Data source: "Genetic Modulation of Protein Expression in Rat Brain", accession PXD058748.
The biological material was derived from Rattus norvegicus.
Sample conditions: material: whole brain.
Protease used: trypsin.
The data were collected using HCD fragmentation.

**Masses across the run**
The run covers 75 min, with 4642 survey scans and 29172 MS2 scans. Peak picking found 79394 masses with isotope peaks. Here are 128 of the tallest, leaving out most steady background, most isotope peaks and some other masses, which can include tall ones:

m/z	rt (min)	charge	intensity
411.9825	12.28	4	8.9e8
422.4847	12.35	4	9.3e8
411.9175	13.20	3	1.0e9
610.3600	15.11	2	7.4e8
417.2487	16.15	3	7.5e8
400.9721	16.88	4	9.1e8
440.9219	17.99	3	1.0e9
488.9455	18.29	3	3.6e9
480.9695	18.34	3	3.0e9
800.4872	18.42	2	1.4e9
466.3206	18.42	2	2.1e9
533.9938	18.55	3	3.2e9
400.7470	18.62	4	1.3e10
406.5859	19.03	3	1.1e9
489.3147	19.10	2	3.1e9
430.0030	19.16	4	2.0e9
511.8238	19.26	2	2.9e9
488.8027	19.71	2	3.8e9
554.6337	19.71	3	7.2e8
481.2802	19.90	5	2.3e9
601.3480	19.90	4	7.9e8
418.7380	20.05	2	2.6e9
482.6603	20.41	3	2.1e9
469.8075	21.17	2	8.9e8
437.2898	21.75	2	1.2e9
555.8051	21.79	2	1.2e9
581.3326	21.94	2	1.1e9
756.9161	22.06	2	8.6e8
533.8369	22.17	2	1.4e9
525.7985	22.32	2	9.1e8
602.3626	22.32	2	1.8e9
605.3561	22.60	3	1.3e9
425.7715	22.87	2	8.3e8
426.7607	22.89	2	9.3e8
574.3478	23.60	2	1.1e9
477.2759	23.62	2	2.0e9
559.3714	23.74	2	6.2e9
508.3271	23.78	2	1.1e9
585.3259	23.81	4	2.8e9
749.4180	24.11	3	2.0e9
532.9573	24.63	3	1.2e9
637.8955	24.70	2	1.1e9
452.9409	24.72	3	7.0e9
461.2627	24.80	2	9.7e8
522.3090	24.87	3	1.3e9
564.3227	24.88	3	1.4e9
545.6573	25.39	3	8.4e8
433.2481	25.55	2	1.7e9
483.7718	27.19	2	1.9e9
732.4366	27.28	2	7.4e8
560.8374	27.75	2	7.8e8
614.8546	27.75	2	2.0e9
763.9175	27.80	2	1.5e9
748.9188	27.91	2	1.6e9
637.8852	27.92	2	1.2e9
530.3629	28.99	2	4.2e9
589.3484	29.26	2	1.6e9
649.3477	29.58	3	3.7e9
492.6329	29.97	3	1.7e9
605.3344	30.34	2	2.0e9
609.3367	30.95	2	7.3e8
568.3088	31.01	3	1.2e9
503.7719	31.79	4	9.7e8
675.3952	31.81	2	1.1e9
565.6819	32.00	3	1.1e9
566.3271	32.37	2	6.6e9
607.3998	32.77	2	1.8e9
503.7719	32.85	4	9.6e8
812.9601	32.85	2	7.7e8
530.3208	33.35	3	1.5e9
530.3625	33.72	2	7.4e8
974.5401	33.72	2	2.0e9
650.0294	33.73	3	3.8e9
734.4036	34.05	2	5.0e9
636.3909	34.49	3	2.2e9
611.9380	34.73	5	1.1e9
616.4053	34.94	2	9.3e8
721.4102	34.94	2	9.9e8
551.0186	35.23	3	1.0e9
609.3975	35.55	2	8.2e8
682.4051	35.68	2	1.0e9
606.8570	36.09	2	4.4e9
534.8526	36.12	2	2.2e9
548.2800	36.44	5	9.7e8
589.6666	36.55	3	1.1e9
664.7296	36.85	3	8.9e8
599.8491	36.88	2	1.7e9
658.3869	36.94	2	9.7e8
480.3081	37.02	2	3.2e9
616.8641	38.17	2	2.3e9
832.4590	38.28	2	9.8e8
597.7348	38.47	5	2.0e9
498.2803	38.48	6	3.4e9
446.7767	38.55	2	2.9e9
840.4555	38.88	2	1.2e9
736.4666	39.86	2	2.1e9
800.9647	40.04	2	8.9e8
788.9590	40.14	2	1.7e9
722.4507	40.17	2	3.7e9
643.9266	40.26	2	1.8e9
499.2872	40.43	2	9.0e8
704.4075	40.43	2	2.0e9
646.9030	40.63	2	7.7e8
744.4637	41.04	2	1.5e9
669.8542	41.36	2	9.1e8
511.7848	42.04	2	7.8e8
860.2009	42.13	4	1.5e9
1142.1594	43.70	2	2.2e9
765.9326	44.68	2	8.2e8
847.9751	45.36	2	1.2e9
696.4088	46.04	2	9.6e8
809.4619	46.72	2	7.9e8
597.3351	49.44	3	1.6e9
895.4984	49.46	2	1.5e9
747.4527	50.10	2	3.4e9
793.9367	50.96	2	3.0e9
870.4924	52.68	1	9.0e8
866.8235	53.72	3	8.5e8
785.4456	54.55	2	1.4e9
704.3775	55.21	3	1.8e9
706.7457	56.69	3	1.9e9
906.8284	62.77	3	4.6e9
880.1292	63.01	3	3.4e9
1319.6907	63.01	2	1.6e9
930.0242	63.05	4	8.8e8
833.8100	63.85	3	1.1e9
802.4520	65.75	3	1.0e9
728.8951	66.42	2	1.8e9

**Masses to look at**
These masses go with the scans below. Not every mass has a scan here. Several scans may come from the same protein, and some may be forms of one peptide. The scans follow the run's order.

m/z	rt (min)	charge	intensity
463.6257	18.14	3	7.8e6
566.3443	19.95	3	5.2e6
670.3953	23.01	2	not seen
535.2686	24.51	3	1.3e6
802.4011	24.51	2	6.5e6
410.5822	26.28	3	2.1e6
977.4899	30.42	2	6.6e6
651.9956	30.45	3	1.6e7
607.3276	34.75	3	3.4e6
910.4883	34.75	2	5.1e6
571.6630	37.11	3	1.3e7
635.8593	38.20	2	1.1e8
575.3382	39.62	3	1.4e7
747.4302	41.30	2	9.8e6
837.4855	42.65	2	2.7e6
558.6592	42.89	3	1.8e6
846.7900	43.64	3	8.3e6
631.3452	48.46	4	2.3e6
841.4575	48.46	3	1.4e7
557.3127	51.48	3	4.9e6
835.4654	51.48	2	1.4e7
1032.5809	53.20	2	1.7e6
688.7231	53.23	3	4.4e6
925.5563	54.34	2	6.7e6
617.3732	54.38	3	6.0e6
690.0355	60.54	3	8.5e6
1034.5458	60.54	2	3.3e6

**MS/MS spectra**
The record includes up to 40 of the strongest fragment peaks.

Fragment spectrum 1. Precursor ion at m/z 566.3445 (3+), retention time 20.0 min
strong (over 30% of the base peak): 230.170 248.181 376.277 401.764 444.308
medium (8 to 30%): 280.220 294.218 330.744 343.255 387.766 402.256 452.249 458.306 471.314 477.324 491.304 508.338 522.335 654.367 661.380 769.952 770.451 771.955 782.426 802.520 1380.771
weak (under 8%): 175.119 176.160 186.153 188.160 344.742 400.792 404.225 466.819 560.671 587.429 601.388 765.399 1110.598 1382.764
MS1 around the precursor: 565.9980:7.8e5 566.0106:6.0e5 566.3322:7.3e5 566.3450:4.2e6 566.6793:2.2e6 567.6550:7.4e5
Proposed peptide: [+229.1629]-K[+229.1629]TNIQYDK[+229.1629] [99%]
From: Anoctamin (Ano3, F1M0A0)
Matched peaks: y1 at 376.277, y2 at 491.304, y3 at 654.367, y4 at 782.426, y7 at 1110.598, b1 at 587.429, b1^2+ at 294.218, b2^2+ at 344.742, b3 at 802.520, b3^2+ at 401.764, b4^2+ at 458.306, b5^2+ at 522.335, b7^2+ at 661.380, y4-NH3 at 765.399, precursor-NH3^3+ at 560.671, intact tag at 230.170

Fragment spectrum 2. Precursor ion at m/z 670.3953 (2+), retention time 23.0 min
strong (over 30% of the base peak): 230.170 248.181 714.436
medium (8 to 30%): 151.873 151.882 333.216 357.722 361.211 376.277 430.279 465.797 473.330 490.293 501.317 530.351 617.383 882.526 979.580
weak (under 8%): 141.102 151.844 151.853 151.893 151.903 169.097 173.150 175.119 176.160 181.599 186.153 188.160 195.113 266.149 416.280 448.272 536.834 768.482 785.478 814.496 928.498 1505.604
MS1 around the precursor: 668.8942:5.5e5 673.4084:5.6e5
Proposed peptide: [+229.1629]-MPPAPSGPK[+229.1629] [99%]
From: Protein piccolo (Pclo, Q9JKS6)
Matched peaks: y1 at 376.277, y2 at 473.330, y3 at 530.351, y4 at 617.383, y5 at 714.436, y5^2+ at 357.722, y6 at 785.478, y7 at 882.526, y8 at 979.580, y8^2+ at 490.293, b1 at 361.211, a1 at 333.216, PPA internal at 266.149, intact tag at 230.170

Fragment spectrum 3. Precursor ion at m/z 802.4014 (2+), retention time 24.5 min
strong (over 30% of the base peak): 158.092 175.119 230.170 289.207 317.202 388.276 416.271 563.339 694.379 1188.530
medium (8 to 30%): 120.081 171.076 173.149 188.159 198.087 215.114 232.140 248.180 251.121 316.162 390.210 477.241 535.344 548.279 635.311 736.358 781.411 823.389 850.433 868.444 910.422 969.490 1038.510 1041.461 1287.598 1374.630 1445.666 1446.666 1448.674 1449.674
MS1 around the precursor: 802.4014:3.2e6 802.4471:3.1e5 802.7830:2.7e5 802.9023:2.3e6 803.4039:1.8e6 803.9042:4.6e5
Proposed peptide: [+229.1629]-SVFMSSTSASGTGR [99%]
From: E3 UFM1-protein ligase 1 (Ufl1, B2GV24)
Matched peaks: y1 at 175.119, y2 at 232.140, y4 at 390.210, y5 at 477.241, y6 at 548.279, y7 at 635.311, y8 at 736.358, y9 at 823.389, y10 at 910.422, y11 at 1041.461, y12 at 1188.530, y13 at 1287.598, b1 at 317.202, b2 at 416.271, b3 at 563.339, b4 at 694.379, b5 at 781.411, b6 at 868.444, b7 at 969.490, y1-NH3 at 158.092, y2-NH3 at 215.114, y3-NH3 at 316.162, b6-H2O at 850.433, b8-H2O at 1038.510, a1 at 289.207, a2 at 388.276, a3 at 535.344, immonium F at 120.081, intact tag at 230.170

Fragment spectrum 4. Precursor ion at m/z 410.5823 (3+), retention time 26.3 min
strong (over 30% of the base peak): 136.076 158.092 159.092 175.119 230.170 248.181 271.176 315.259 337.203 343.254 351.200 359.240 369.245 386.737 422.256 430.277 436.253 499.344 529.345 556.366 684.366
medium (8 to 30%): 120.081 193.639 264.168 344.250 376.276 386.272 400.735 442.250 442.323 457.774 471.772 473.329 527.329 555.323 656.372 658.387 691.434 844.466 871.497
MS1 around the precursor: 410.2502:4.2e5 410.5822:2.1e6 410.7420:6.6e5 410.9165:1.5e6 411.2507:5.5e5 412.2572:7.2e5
Proposed peptide: [+229.1629]-RWEVAALR [99%]
From: Cytochrome b-c1 complex subunit 2, mitochondrial (Uqcrc2, P32551)
Matched peaks: y1 at 175.119, y3 at 359.240, y4 at 430.277, y5 at 529.345, y6 at 658.387, y7 at 844.466, b1 at 386.272, b1^2+ at 193.639, b3^2+ at 351.200, b4^2+ at 400.735, b5 at 871.497, b5^2+ at 436.253, b6^2+ at 471.772, y1-NH3 at 158.092, y2-NH3 at 271.176, b2-NH3 at 555.323, b3-NH3 at 684.366, immonium W at 159.092, intact tag at 230.170

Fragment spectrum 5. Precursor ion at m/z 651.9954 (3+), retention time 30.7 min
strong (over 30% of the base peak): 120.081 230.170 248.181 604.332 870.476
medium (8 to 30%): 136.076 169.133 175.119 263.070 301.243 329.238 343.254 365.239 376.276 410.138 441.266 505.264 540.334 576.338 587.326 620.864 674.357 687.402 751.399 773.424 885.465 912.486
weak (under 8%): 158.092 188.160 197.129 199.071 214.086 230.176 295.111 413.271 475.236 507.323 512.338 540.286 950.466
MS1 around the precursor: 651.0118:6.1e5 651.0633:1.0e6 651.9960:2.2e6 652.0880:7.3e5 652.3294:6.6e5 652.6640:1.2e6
Proposed peptide: [+229.1629]-M[+15.9949]GAVFM[+15.9949]DAPVSGGVGAAR [90%]
From: 3-hydroxyisobutyrate dehydrogenase, mitochondrial (Hibadh, P29266)
Matched peaks: y1 at 175.119, y7 at 587.326, y8 at 674.357, y9 at 773.424, y10 at 870.476, b3 at 505.264, b4 at 604.332, b5 at 751.399, y1-NH3 at 158.092, b3-CH4SO at 441.266, b4-CH4SO at 540.334, b5-CH4SO at 687.402, a4 at 576.338, FM[+15.9949]D internal at 410.138, immonium F at 120.081, intact tag at 230.170

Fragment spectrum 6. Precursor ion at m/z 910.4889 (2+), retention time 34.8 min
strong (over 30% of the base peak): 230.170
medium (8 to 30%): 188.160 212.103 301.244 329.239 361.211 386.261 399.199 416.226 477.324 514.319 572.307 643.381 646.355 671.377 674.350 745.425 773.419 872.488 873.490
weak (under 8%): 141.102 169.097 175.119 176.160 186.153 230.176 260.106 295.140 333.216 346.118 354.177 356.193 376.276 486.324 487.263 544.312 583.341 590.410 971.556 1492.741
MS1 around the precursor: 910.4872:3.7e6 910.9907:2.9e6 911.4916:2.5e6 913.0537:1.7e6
Proposed peptide: [+229.1629]-VGQC[+57.0215]VVVFSQAPSGR [99%]
From: F-box protein 42 (Fbxo42, D4AE47)
Matched peaks: y1 at 175.119, y4 at 416.226, y5 at 487.263, b1 at 329.239, b2 at 386.261, b3 at 514.319, b4 at 674.350, b5 at 773.419, b6 at 872.488, b7 at 971.556, y4-NH3 at 399.199, a1 at 301.244, a3 at 486.324, a4 at 646.355, a5 at 745.425, GQC[+57.0215] internal at 346.118, intact tag at 230.170, b6 isotope at 873.490

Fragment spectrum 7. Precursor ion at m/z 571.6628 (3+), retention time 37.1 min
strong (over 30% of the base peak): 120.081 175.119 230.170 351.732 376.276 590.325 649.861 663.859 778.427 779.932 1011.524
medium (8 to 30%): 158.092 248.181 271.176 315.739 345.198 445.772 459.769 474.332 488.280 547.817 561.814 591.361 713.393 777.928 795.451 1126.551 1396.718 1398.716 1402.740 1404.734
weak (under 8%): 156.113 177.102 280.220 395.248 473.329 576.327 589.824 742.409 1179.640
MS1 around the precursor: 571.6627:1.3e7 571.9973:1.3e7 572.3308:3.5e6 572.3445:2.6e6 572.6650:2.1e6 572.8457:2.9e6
Proposed peptide: [+229.1629]-K[+229.1629]DSEGFGFVLR [99%]
From: SH3 and multiple ankyrin repeat domains protein 1 (Shank1, Q9WV48)
Matched peaks: y1 at 175.119, y5 at 591.361, y7 at 795.451, y9 at 1011.524, y10 at 1126.551, b2^2+ at 351.732, b3^2+ at 395.248, b4^2+ at 459.769, b5^2+ at 488.280, b6^2+ at 561.814, b7 at 1179.640, b7^2+ at 590.325, b8^2+ at 663.859, b9^2+ at 713.393, y1-NH3 at 158.092, y2-NH3 at 271.176, y7-NH3 at 778.427, immonium F at 120.081, intact tag at 230.170

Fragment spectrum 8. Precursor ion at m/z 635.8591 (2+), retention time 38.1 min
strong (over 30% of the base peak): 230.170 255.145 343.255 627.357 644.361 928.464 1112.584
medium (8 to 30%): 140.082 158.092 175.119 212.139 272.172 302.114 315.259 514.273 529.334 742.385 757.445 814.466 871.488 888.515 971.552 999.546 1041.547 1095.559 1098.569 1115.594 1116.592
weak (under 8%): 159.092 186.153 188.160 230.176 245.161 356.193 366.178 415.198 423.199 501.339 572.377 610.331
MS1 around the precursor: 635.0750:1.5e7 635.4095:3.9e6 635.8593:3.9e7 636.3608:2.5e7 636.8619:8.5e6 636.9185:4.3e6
Proposed peptide: [+229.1629]-LWDIGGQPR [60%]; [+229.1629]-IWDIGGQPR [35%]
Mass alone cannot separate the I and L versions.
From: Similar to ADP-ribosylation factor-like 10B (Predicted) (Arl8a, A6ICE2)
Matched peaks (first sequence): y1 at 175.119, y2 at 272.172, y5 at 514.273, y6 at 627.357, y7 at 742.385, y8 at 928.464, b1 at 343.255, b2 at 529.334, b3 at 644.361, b4 at 757.445, b5 at 814.466, b6 at 871.488, b7 at 999.546, y1-NH3 at 158.092, y2-NH3 at 255.145, y6-NH3 at 610.331, a1 at 315.259, a2 at 501.339, a7 at 971.552, WD internal at 302.114, IGGQ internal at 356.193, WDI internal at 415.198, immonium W at 159.092, intact tag at 230.170

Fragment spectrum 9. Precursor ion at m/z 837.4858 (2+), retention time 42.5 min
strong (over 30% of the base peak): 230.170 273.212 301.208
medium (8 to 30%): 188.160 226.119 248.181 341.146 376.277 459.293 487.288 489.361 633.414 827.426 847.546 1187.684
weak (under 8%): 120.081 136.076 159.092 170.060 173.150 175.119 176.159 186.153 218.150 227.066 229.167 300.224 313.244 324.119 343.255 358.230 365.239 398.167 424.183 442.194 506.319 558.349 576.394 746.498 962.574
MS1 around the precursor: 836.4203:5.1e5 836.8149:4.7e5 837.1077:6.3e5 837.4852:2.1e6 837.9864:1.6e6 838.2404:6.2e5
Proposed peptide: [+229.1629]-AWPQDTIGSLK[+229.1629] [99%]
From: Transmembrane and ubiquitin-like domain-containing protein 1 (Tmub1, Q53AQ4)
Matched peaks: y1 at 376.277, y2 at 489.361, y3 at 576.394, y4 at 633.414, y5 at 746.498, y6 at 847.546, y7 at 962.574, y9 at 1187.684, b1 at 301.208, b2 at 487.288, b5 at 827.426, y5-NH3^2+ at 365.239, a1 at 273.212, a2 at 459.293, PQ internal at 226.119, PQD internal at 341.146, PQDT internal at 442.194, immonium W at 159.092, intact tag at 230.170

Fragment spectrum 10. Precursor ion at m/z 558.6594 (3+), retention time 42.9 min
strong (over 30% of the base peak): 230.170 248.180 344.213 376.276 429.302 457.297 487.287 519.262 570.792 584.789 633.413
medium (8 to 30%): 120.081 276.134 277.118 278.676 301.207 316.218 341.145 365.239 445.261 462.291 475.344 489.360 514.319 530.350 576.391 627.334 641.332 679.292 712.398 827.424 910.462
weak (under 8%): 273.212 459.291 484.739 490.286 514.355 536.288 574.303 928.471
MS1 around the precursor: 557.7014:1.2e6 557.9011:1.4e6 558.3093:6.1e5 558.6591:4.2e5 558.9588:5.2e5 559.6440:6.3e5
The same neutral mass as scan 9, at another charge and at about the same time. The peaks in common include that scan's b1, b2, b5, y1, y2, y3 and y4.
Proposed peptide: [+229.1629]-AWPQDTIGSLK[+229.1629] [99%]
From: Transmembrane and ubiquitin-like domain-containing protein 1 (Tmub1, Q53AQ4)
Matched peaks: y1 at 376.276, y2 at 489.360, y3 at 576.391, y4 at 633.413, b1 at 301.207, b2 at 487.287, b4 at 712.398, b5 at 827.424, b6 at 928.471, y5-NH3^2+ at 365.239, b6-H2O at 910.462, a1 at 273.212, a2 at 459.291, PQD internal at 341.145, intact tag at 230.170

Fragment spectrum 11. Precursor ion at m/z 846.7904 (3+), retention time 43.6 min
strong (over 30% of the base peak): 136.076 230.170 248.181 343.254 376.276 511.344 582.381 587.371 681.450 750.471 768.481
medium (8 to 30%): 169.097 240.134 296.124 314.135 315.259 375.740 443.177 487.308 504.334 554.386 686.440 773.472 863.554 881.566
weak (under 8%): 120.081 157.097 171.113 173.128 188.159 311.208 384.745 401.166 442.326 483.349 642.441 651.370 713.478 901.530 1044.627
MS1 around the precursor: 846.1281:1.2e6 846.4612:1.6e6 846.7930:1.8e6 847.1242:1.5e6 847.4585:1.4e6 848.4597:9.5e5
Proposed peptide: [+229.1629]-LPAAVSLYSPTDEQSVM[+15.9949]QK[+229.1629] [99%]
From: Protein piccolo (Pclo, Q9JKS6)
Matched peaks: y1 at 376.276, y2 at 504.334, y3 at 651.370, b1 at 343.254, b3 at 511.344, b4 at 582.381, b5 at 681.450, b6 at 768.481, b7 at 881.566, b8 at 1044.627, y2-NH3 at 487.308, y3-CH4SO at 587.371, y4-CH4SO at 686.440, y5-CH4SO at 773.472, y6-CH4SO at 901.530, b6-H2O at 750.471, b7-H2O at 863.554, a1 at 315.259, a3 at 483.349, a4 at 554.386, PA internal at 169.097, AV internal at 171.113, PAA internal at 240.134, PTD-H2O internal at 296.124, PTD internal at 314.135, SPTD internal at 401.166, PTDE internal at 443.177, immonium Y at 136.076, intact tag at 230.170

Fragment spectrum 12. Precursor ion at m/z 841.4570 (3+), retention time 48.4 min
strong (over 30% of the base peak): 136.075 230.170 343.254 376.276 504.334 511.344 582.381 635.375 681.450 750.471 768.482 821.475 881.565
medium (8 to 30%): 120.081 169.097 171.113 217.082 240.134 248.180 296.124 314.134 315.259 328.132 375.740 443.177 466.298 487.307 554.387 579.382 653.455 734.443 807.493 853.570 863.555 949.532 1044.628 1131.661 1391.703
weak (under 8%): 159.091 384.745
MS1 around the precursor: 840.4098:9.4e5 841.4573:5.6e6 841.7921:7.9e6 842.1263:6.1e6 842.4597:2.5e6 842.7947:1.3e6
Compared with scan 11, the neutral mass is about 16.00 Da lighter. Recurring here: that scan's b3, b4, b5, b6, b7, b8, y1 and y2. Shifted by that mass: that scan's y3 to 635.375.
Proposed peptide: [+229.1629]-LPAAVSLYSPTDEQSVMQK[+229.1629] [99%]
From: Protein piccolo (Pclo, Q9JKS6)
Matched peaks: y1 at 376.276, y2 at 504.334, y3 at 635.375, y4 at 734.443, y5 at 821.475, y6 at 949.532, y10 at 1391.703, b1 at 343.254, b3 at 511.344, b4 at 582.381, b5 at 681.450, b6 at 768.482, b7 at 881.565, b8 at 1044.628, b9 at 1131.661, y2-NH3 at 487.307, b6-H2O at 750.471, b7-H2O at 863.555, a1 at 315.259, a4 at 554.387, a5 at 653.455, a7 at 853.570, PA internal at 169.097, AV internal at 171.113, TD internal at 217.082, PAA internal at 240.134, PTD-H2O internal at 296.124, PTD internal at 314.134, PTDE internal at 443.177, immonium Y at 136.075, intact tag at 230.170

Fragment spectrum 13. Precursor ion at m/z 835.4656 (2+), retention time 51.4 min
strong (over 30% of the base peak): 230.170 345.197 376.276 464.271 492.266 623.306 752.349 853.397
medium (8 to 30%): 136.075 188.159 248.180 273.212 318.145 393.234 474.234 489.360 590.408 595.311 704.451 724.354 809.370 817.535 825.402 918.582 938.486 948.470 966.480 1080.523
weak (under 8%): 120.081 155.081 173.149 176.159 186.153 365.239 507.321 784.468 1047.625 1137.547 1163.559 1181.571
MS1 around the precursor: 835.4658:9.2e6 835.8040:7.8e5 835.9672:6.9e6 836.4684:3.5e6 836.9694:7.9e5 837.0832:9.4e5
Proposed peptide: [+229.1629]-DFMETLNTLK[+229.1629] [99%]
From: Kinesin-like protein KIF21A (Kif21a, D3ZCG2)
Matched peaks: y1 at 376.276, y2 at 489.360, y3 at 590.408, y4 at 704.451, y5 at 817.535, y6 at 918.582, y7 at 1047.625, b1 at 345.197, b2 at 492.266, b3 at 623.306, b4 at 752.349, b5 at 853.397, b6 at 966.480, b7 at 1080.523, b8 at 1181.571, b6-H2O at 948.470, b8-H2O at 1163.559, a2 at 464.271, a3 at 595.311, a4 at 724.354, a5 at 825.402, a6 at 938.486, immonium F at 120.081, intact tag at 230.170

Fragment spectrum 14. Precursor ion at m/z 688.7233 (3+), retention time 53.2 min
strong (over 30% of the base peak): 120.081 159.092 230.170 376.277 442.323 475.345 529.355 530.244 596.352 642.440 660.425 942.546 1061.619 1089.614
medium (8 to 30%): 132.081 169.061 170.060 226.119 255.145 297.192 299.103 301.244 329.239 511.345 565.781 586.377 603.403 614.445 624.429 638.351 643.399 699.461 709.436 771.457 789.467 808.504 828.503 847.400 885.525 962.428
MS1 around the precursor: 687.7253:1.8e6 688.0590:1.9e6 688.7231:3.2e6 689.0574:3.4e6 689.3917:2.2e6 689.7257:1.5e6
Proposed peptide: [+229.1629]-VLSIGEGGFWEGQVK[+229.1629] [99%]
From: SH3 and multiple ankyrin repeat domains protein 1 (Shank1, Q9WV48)
Matched peaks: y1 at 376.277, y2 at 475.345, y3 at 603.403, y4 at 660.425, y5 at 789.467, b1 at 329.239, b2 at 442.323, b3 at 529.355, b4 at 642.440, b5 at 699.461, b6 at 828.503, b7 at 885.525, b8 at 942.546, b9 at 1089.614, y3-NH3 at 586.377, y4-NH3 at 643.399, y5-H2O at 771.457, b3-H2O at 511.345, b4-H2O at 624.429, a1 at 301.244, a4 at 614.445, a9 at 1061.619, immonium F at 120.081, immonium W at 159.092, intact tag at 230.170

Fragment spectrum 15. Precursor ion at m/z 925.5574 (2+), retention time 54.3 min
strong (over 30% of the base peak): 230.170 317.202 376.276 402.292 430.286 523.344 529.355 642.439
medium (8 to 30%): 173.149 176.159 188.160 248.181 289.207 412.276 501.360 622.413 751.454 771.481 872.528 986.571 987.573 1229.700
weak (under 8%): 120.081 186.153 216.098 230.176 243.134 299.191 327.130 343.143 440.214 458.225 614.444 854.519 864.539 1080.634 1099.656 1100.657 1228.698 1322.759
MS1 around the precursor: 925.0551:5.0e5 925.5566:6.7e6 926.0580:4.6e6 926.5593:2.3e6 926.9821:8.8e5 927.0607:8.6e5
Proposed peptide: [+229.1629]-SLVLETNLEVFK[+229.1629] [99%]
From: Dehydrogenase/reductase 7 (Dhrs7, D4A0T8)
Matched peaks: y1 at 376.276, y2 at 523.344, y3 at 622.413, y4 at 751.454, y5 at 864.539, b1 at 317.202, b2 at 430.286, b3 at 529.355, b4 at 642.439, b5 at 771.481, b6 at 872.528, b7 at 986.571, b8 at 1099.656, b9 at 1228.698, b2-H2O at 412.276, b6-H2O at 854.519, a1 at 289.207, a2 at 402.292, a3 at 501.360, a4 at 614.444, TN internal at 216.098, LE internal at 243.134, LETN internal at 458.225, immonium F at 120.081, intact tag at 230.170, b7 isotope at 987.573

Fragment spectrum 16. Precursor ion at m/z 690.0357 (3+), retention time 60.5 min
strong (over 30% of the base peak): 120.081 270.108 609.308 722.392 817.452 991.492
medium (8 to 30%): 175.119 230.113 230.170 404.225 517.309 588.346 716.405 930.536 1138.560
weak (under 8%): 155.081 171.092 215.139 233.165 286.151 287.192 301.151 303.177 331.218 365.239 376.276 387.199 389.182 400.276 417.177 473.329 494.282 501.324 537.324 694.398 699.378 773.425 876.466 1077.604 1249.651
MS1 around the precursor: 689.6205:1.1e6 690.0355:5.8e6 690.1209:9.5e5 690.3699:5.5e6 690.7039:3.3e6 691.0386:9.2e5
Proposed peptide: [+229.1629]-TYDLPGDFLTQALTQR [99%]
From: E3 UFM1-protein ligase 1 (Ufl1, B2GV24)
Matched peaks: y1 at 175.119, y2 at 303.177, y3 at 404.225, y4 at 517.309, y5 at 588.346, y6 at 716.405, y7 at 817.452, y8 at 930.536, y9 at 1077.604, y11 at 1249.651, b1 at 331.218, b2 at 494.282, b3 at 609.308, b4 at 722.392, b6 at 876.466, b7 at 991.492, b8 at 1138.560, y2-NH3 at 286.151, y3-NH3 at 387.199, y6-NH3 at 699.378, a4 at 694.398, PG internal at 155.081, LT internal at 215.139, TQ internal at 230.113, PGD internal at 270.108, TQA internal at 301.151, PGDF internal at 417.177, immonium F at 120.081, intact tag at 230.170

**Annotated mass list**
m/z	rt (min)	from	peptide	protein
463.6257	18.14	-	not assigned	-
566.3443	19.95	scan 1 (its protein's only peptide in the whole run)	[+229.1629]-K[+229.1629]TNIQYDK[+229.1629]	Ano3 (rests on one peptide)
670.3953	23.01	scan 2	[+229.1629]-MPPAPSGPK[+229.1629]	Pclo
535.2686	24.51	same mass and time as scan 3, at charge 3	[+229.1629]-SVFMSSTSASGTGR	Ufl1
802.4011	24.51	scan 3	[+229.1629]-SVFMSSTSASGTGR	Ufl1
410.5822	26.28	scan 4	[+229.1629]-RWEVAALR	Uqcrc2
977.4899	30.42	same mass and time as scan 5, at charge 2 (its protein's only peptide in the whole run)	[+229.1629]-M[+15.9949]GAVFM[+15.9949]DAPVSGGVGAAR	Hibadh (rests on one peptide)
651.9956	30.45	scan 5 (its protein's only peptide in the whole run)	[+229.1629]-M[+15.9949]GAVFM[+15.9949]DAPVSGGVGAAR	Hibadh (rests on one peptide)
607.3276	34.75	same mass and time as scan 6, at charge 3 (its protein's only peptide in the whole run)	[+229.1629]-VGQC[+57.0215]VVVFSQAPSGR	Fbxo42 (rests on one peptide)
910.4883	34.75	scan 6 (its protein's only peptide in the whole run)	[+229.1629]-VGQC[+57.0215]VVVFSQAPSGR	Fbxo42 (rests on one peptide)
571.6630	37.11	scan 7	[+229.1629]-K[+229.1629]DSEGFGFVLR	Shank1
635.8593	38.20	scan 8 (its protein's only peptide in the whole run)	[+229.1629]-LWDIGGQPR (I or L uncertain)	Arl8a (rests on one peptide)
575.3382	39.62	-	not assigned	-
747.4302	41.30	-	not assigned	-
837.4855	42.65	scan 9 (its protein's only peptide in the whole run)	[+229.1629]-AWPQDTIGSLK[+229.1629]	Tmub1 (rests on one peptide)
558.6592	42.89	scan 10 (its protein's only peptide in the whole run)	[+229.1629]-AWPQDTIGSLK[+229.1629]	Tmub1 (rests on one peptide)
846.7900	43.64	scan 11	[+229.1629]-LPAAVSLYSPTDEQSVM[+15.9949]QK[+229.1629]	Pclo
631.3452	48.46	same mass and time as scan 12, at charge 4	[+229.1629]-LPAAVSLYSPTDEQSVMQK[+229.1629]	Pclo
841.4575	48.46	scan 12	[+229.1629]-LPAAVSLYSPTDEQSVMQK[+229.1629]	Pclo
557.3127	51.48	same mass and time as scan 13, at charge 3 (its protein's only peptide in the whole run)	[+229.1629]-DFMETLNTLK[+229.1629]	Kif21a (rests on one peptide)
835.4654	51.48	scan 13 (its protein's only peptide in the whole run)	[+229.1629]-DFMETLNTLK[+229.1629]	Kif21a (rests on one peptide)
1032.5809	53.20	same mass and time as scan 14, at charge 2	[+229.1629]-VLSIGEGGFWEGQVK[+229.1629]	Shank1
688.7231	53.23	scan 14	[+229.1629]-VLSIGEGGFWEGQVK[+229.1629]	Shank1
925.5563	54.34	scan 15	[+229.1629]-SLVLETNLEVFK[+229.1629]	Dhrs7
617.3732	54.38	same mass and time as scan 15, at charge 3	[+229.1629]-SLVLETNLEVFK[+229.1629]	Dhrs7
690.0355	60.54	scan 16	[+229.1629]-TYDLPGDFLTQALTQR	Ufl1
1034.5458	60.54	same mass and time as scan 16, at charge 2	[+229.1629]-TYDLPGDFLTQALTQR	Ufl1

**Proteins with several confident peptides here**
- Scans 2, 11 and 12: 2 peptides of Protein piccolo (Pclo, Q9JKS6). These scans cover residues 1076-1084 and 1833-1851 of its 5085 residues.
- Scans 3 and 16: 2 peptides of E3 UFM1-protein ligase 1 (Ufl1, B2GV24). These scans cover residues 145-160 and 519-532 of its 793 residues.
- Scans 7 and 14: 2 peptides of SH3 and multiple ankyrin repeat domains protein 1 (Shank1, Q9WV48). These scans cover residues 583-597 and 669-679 of its 2167 residues.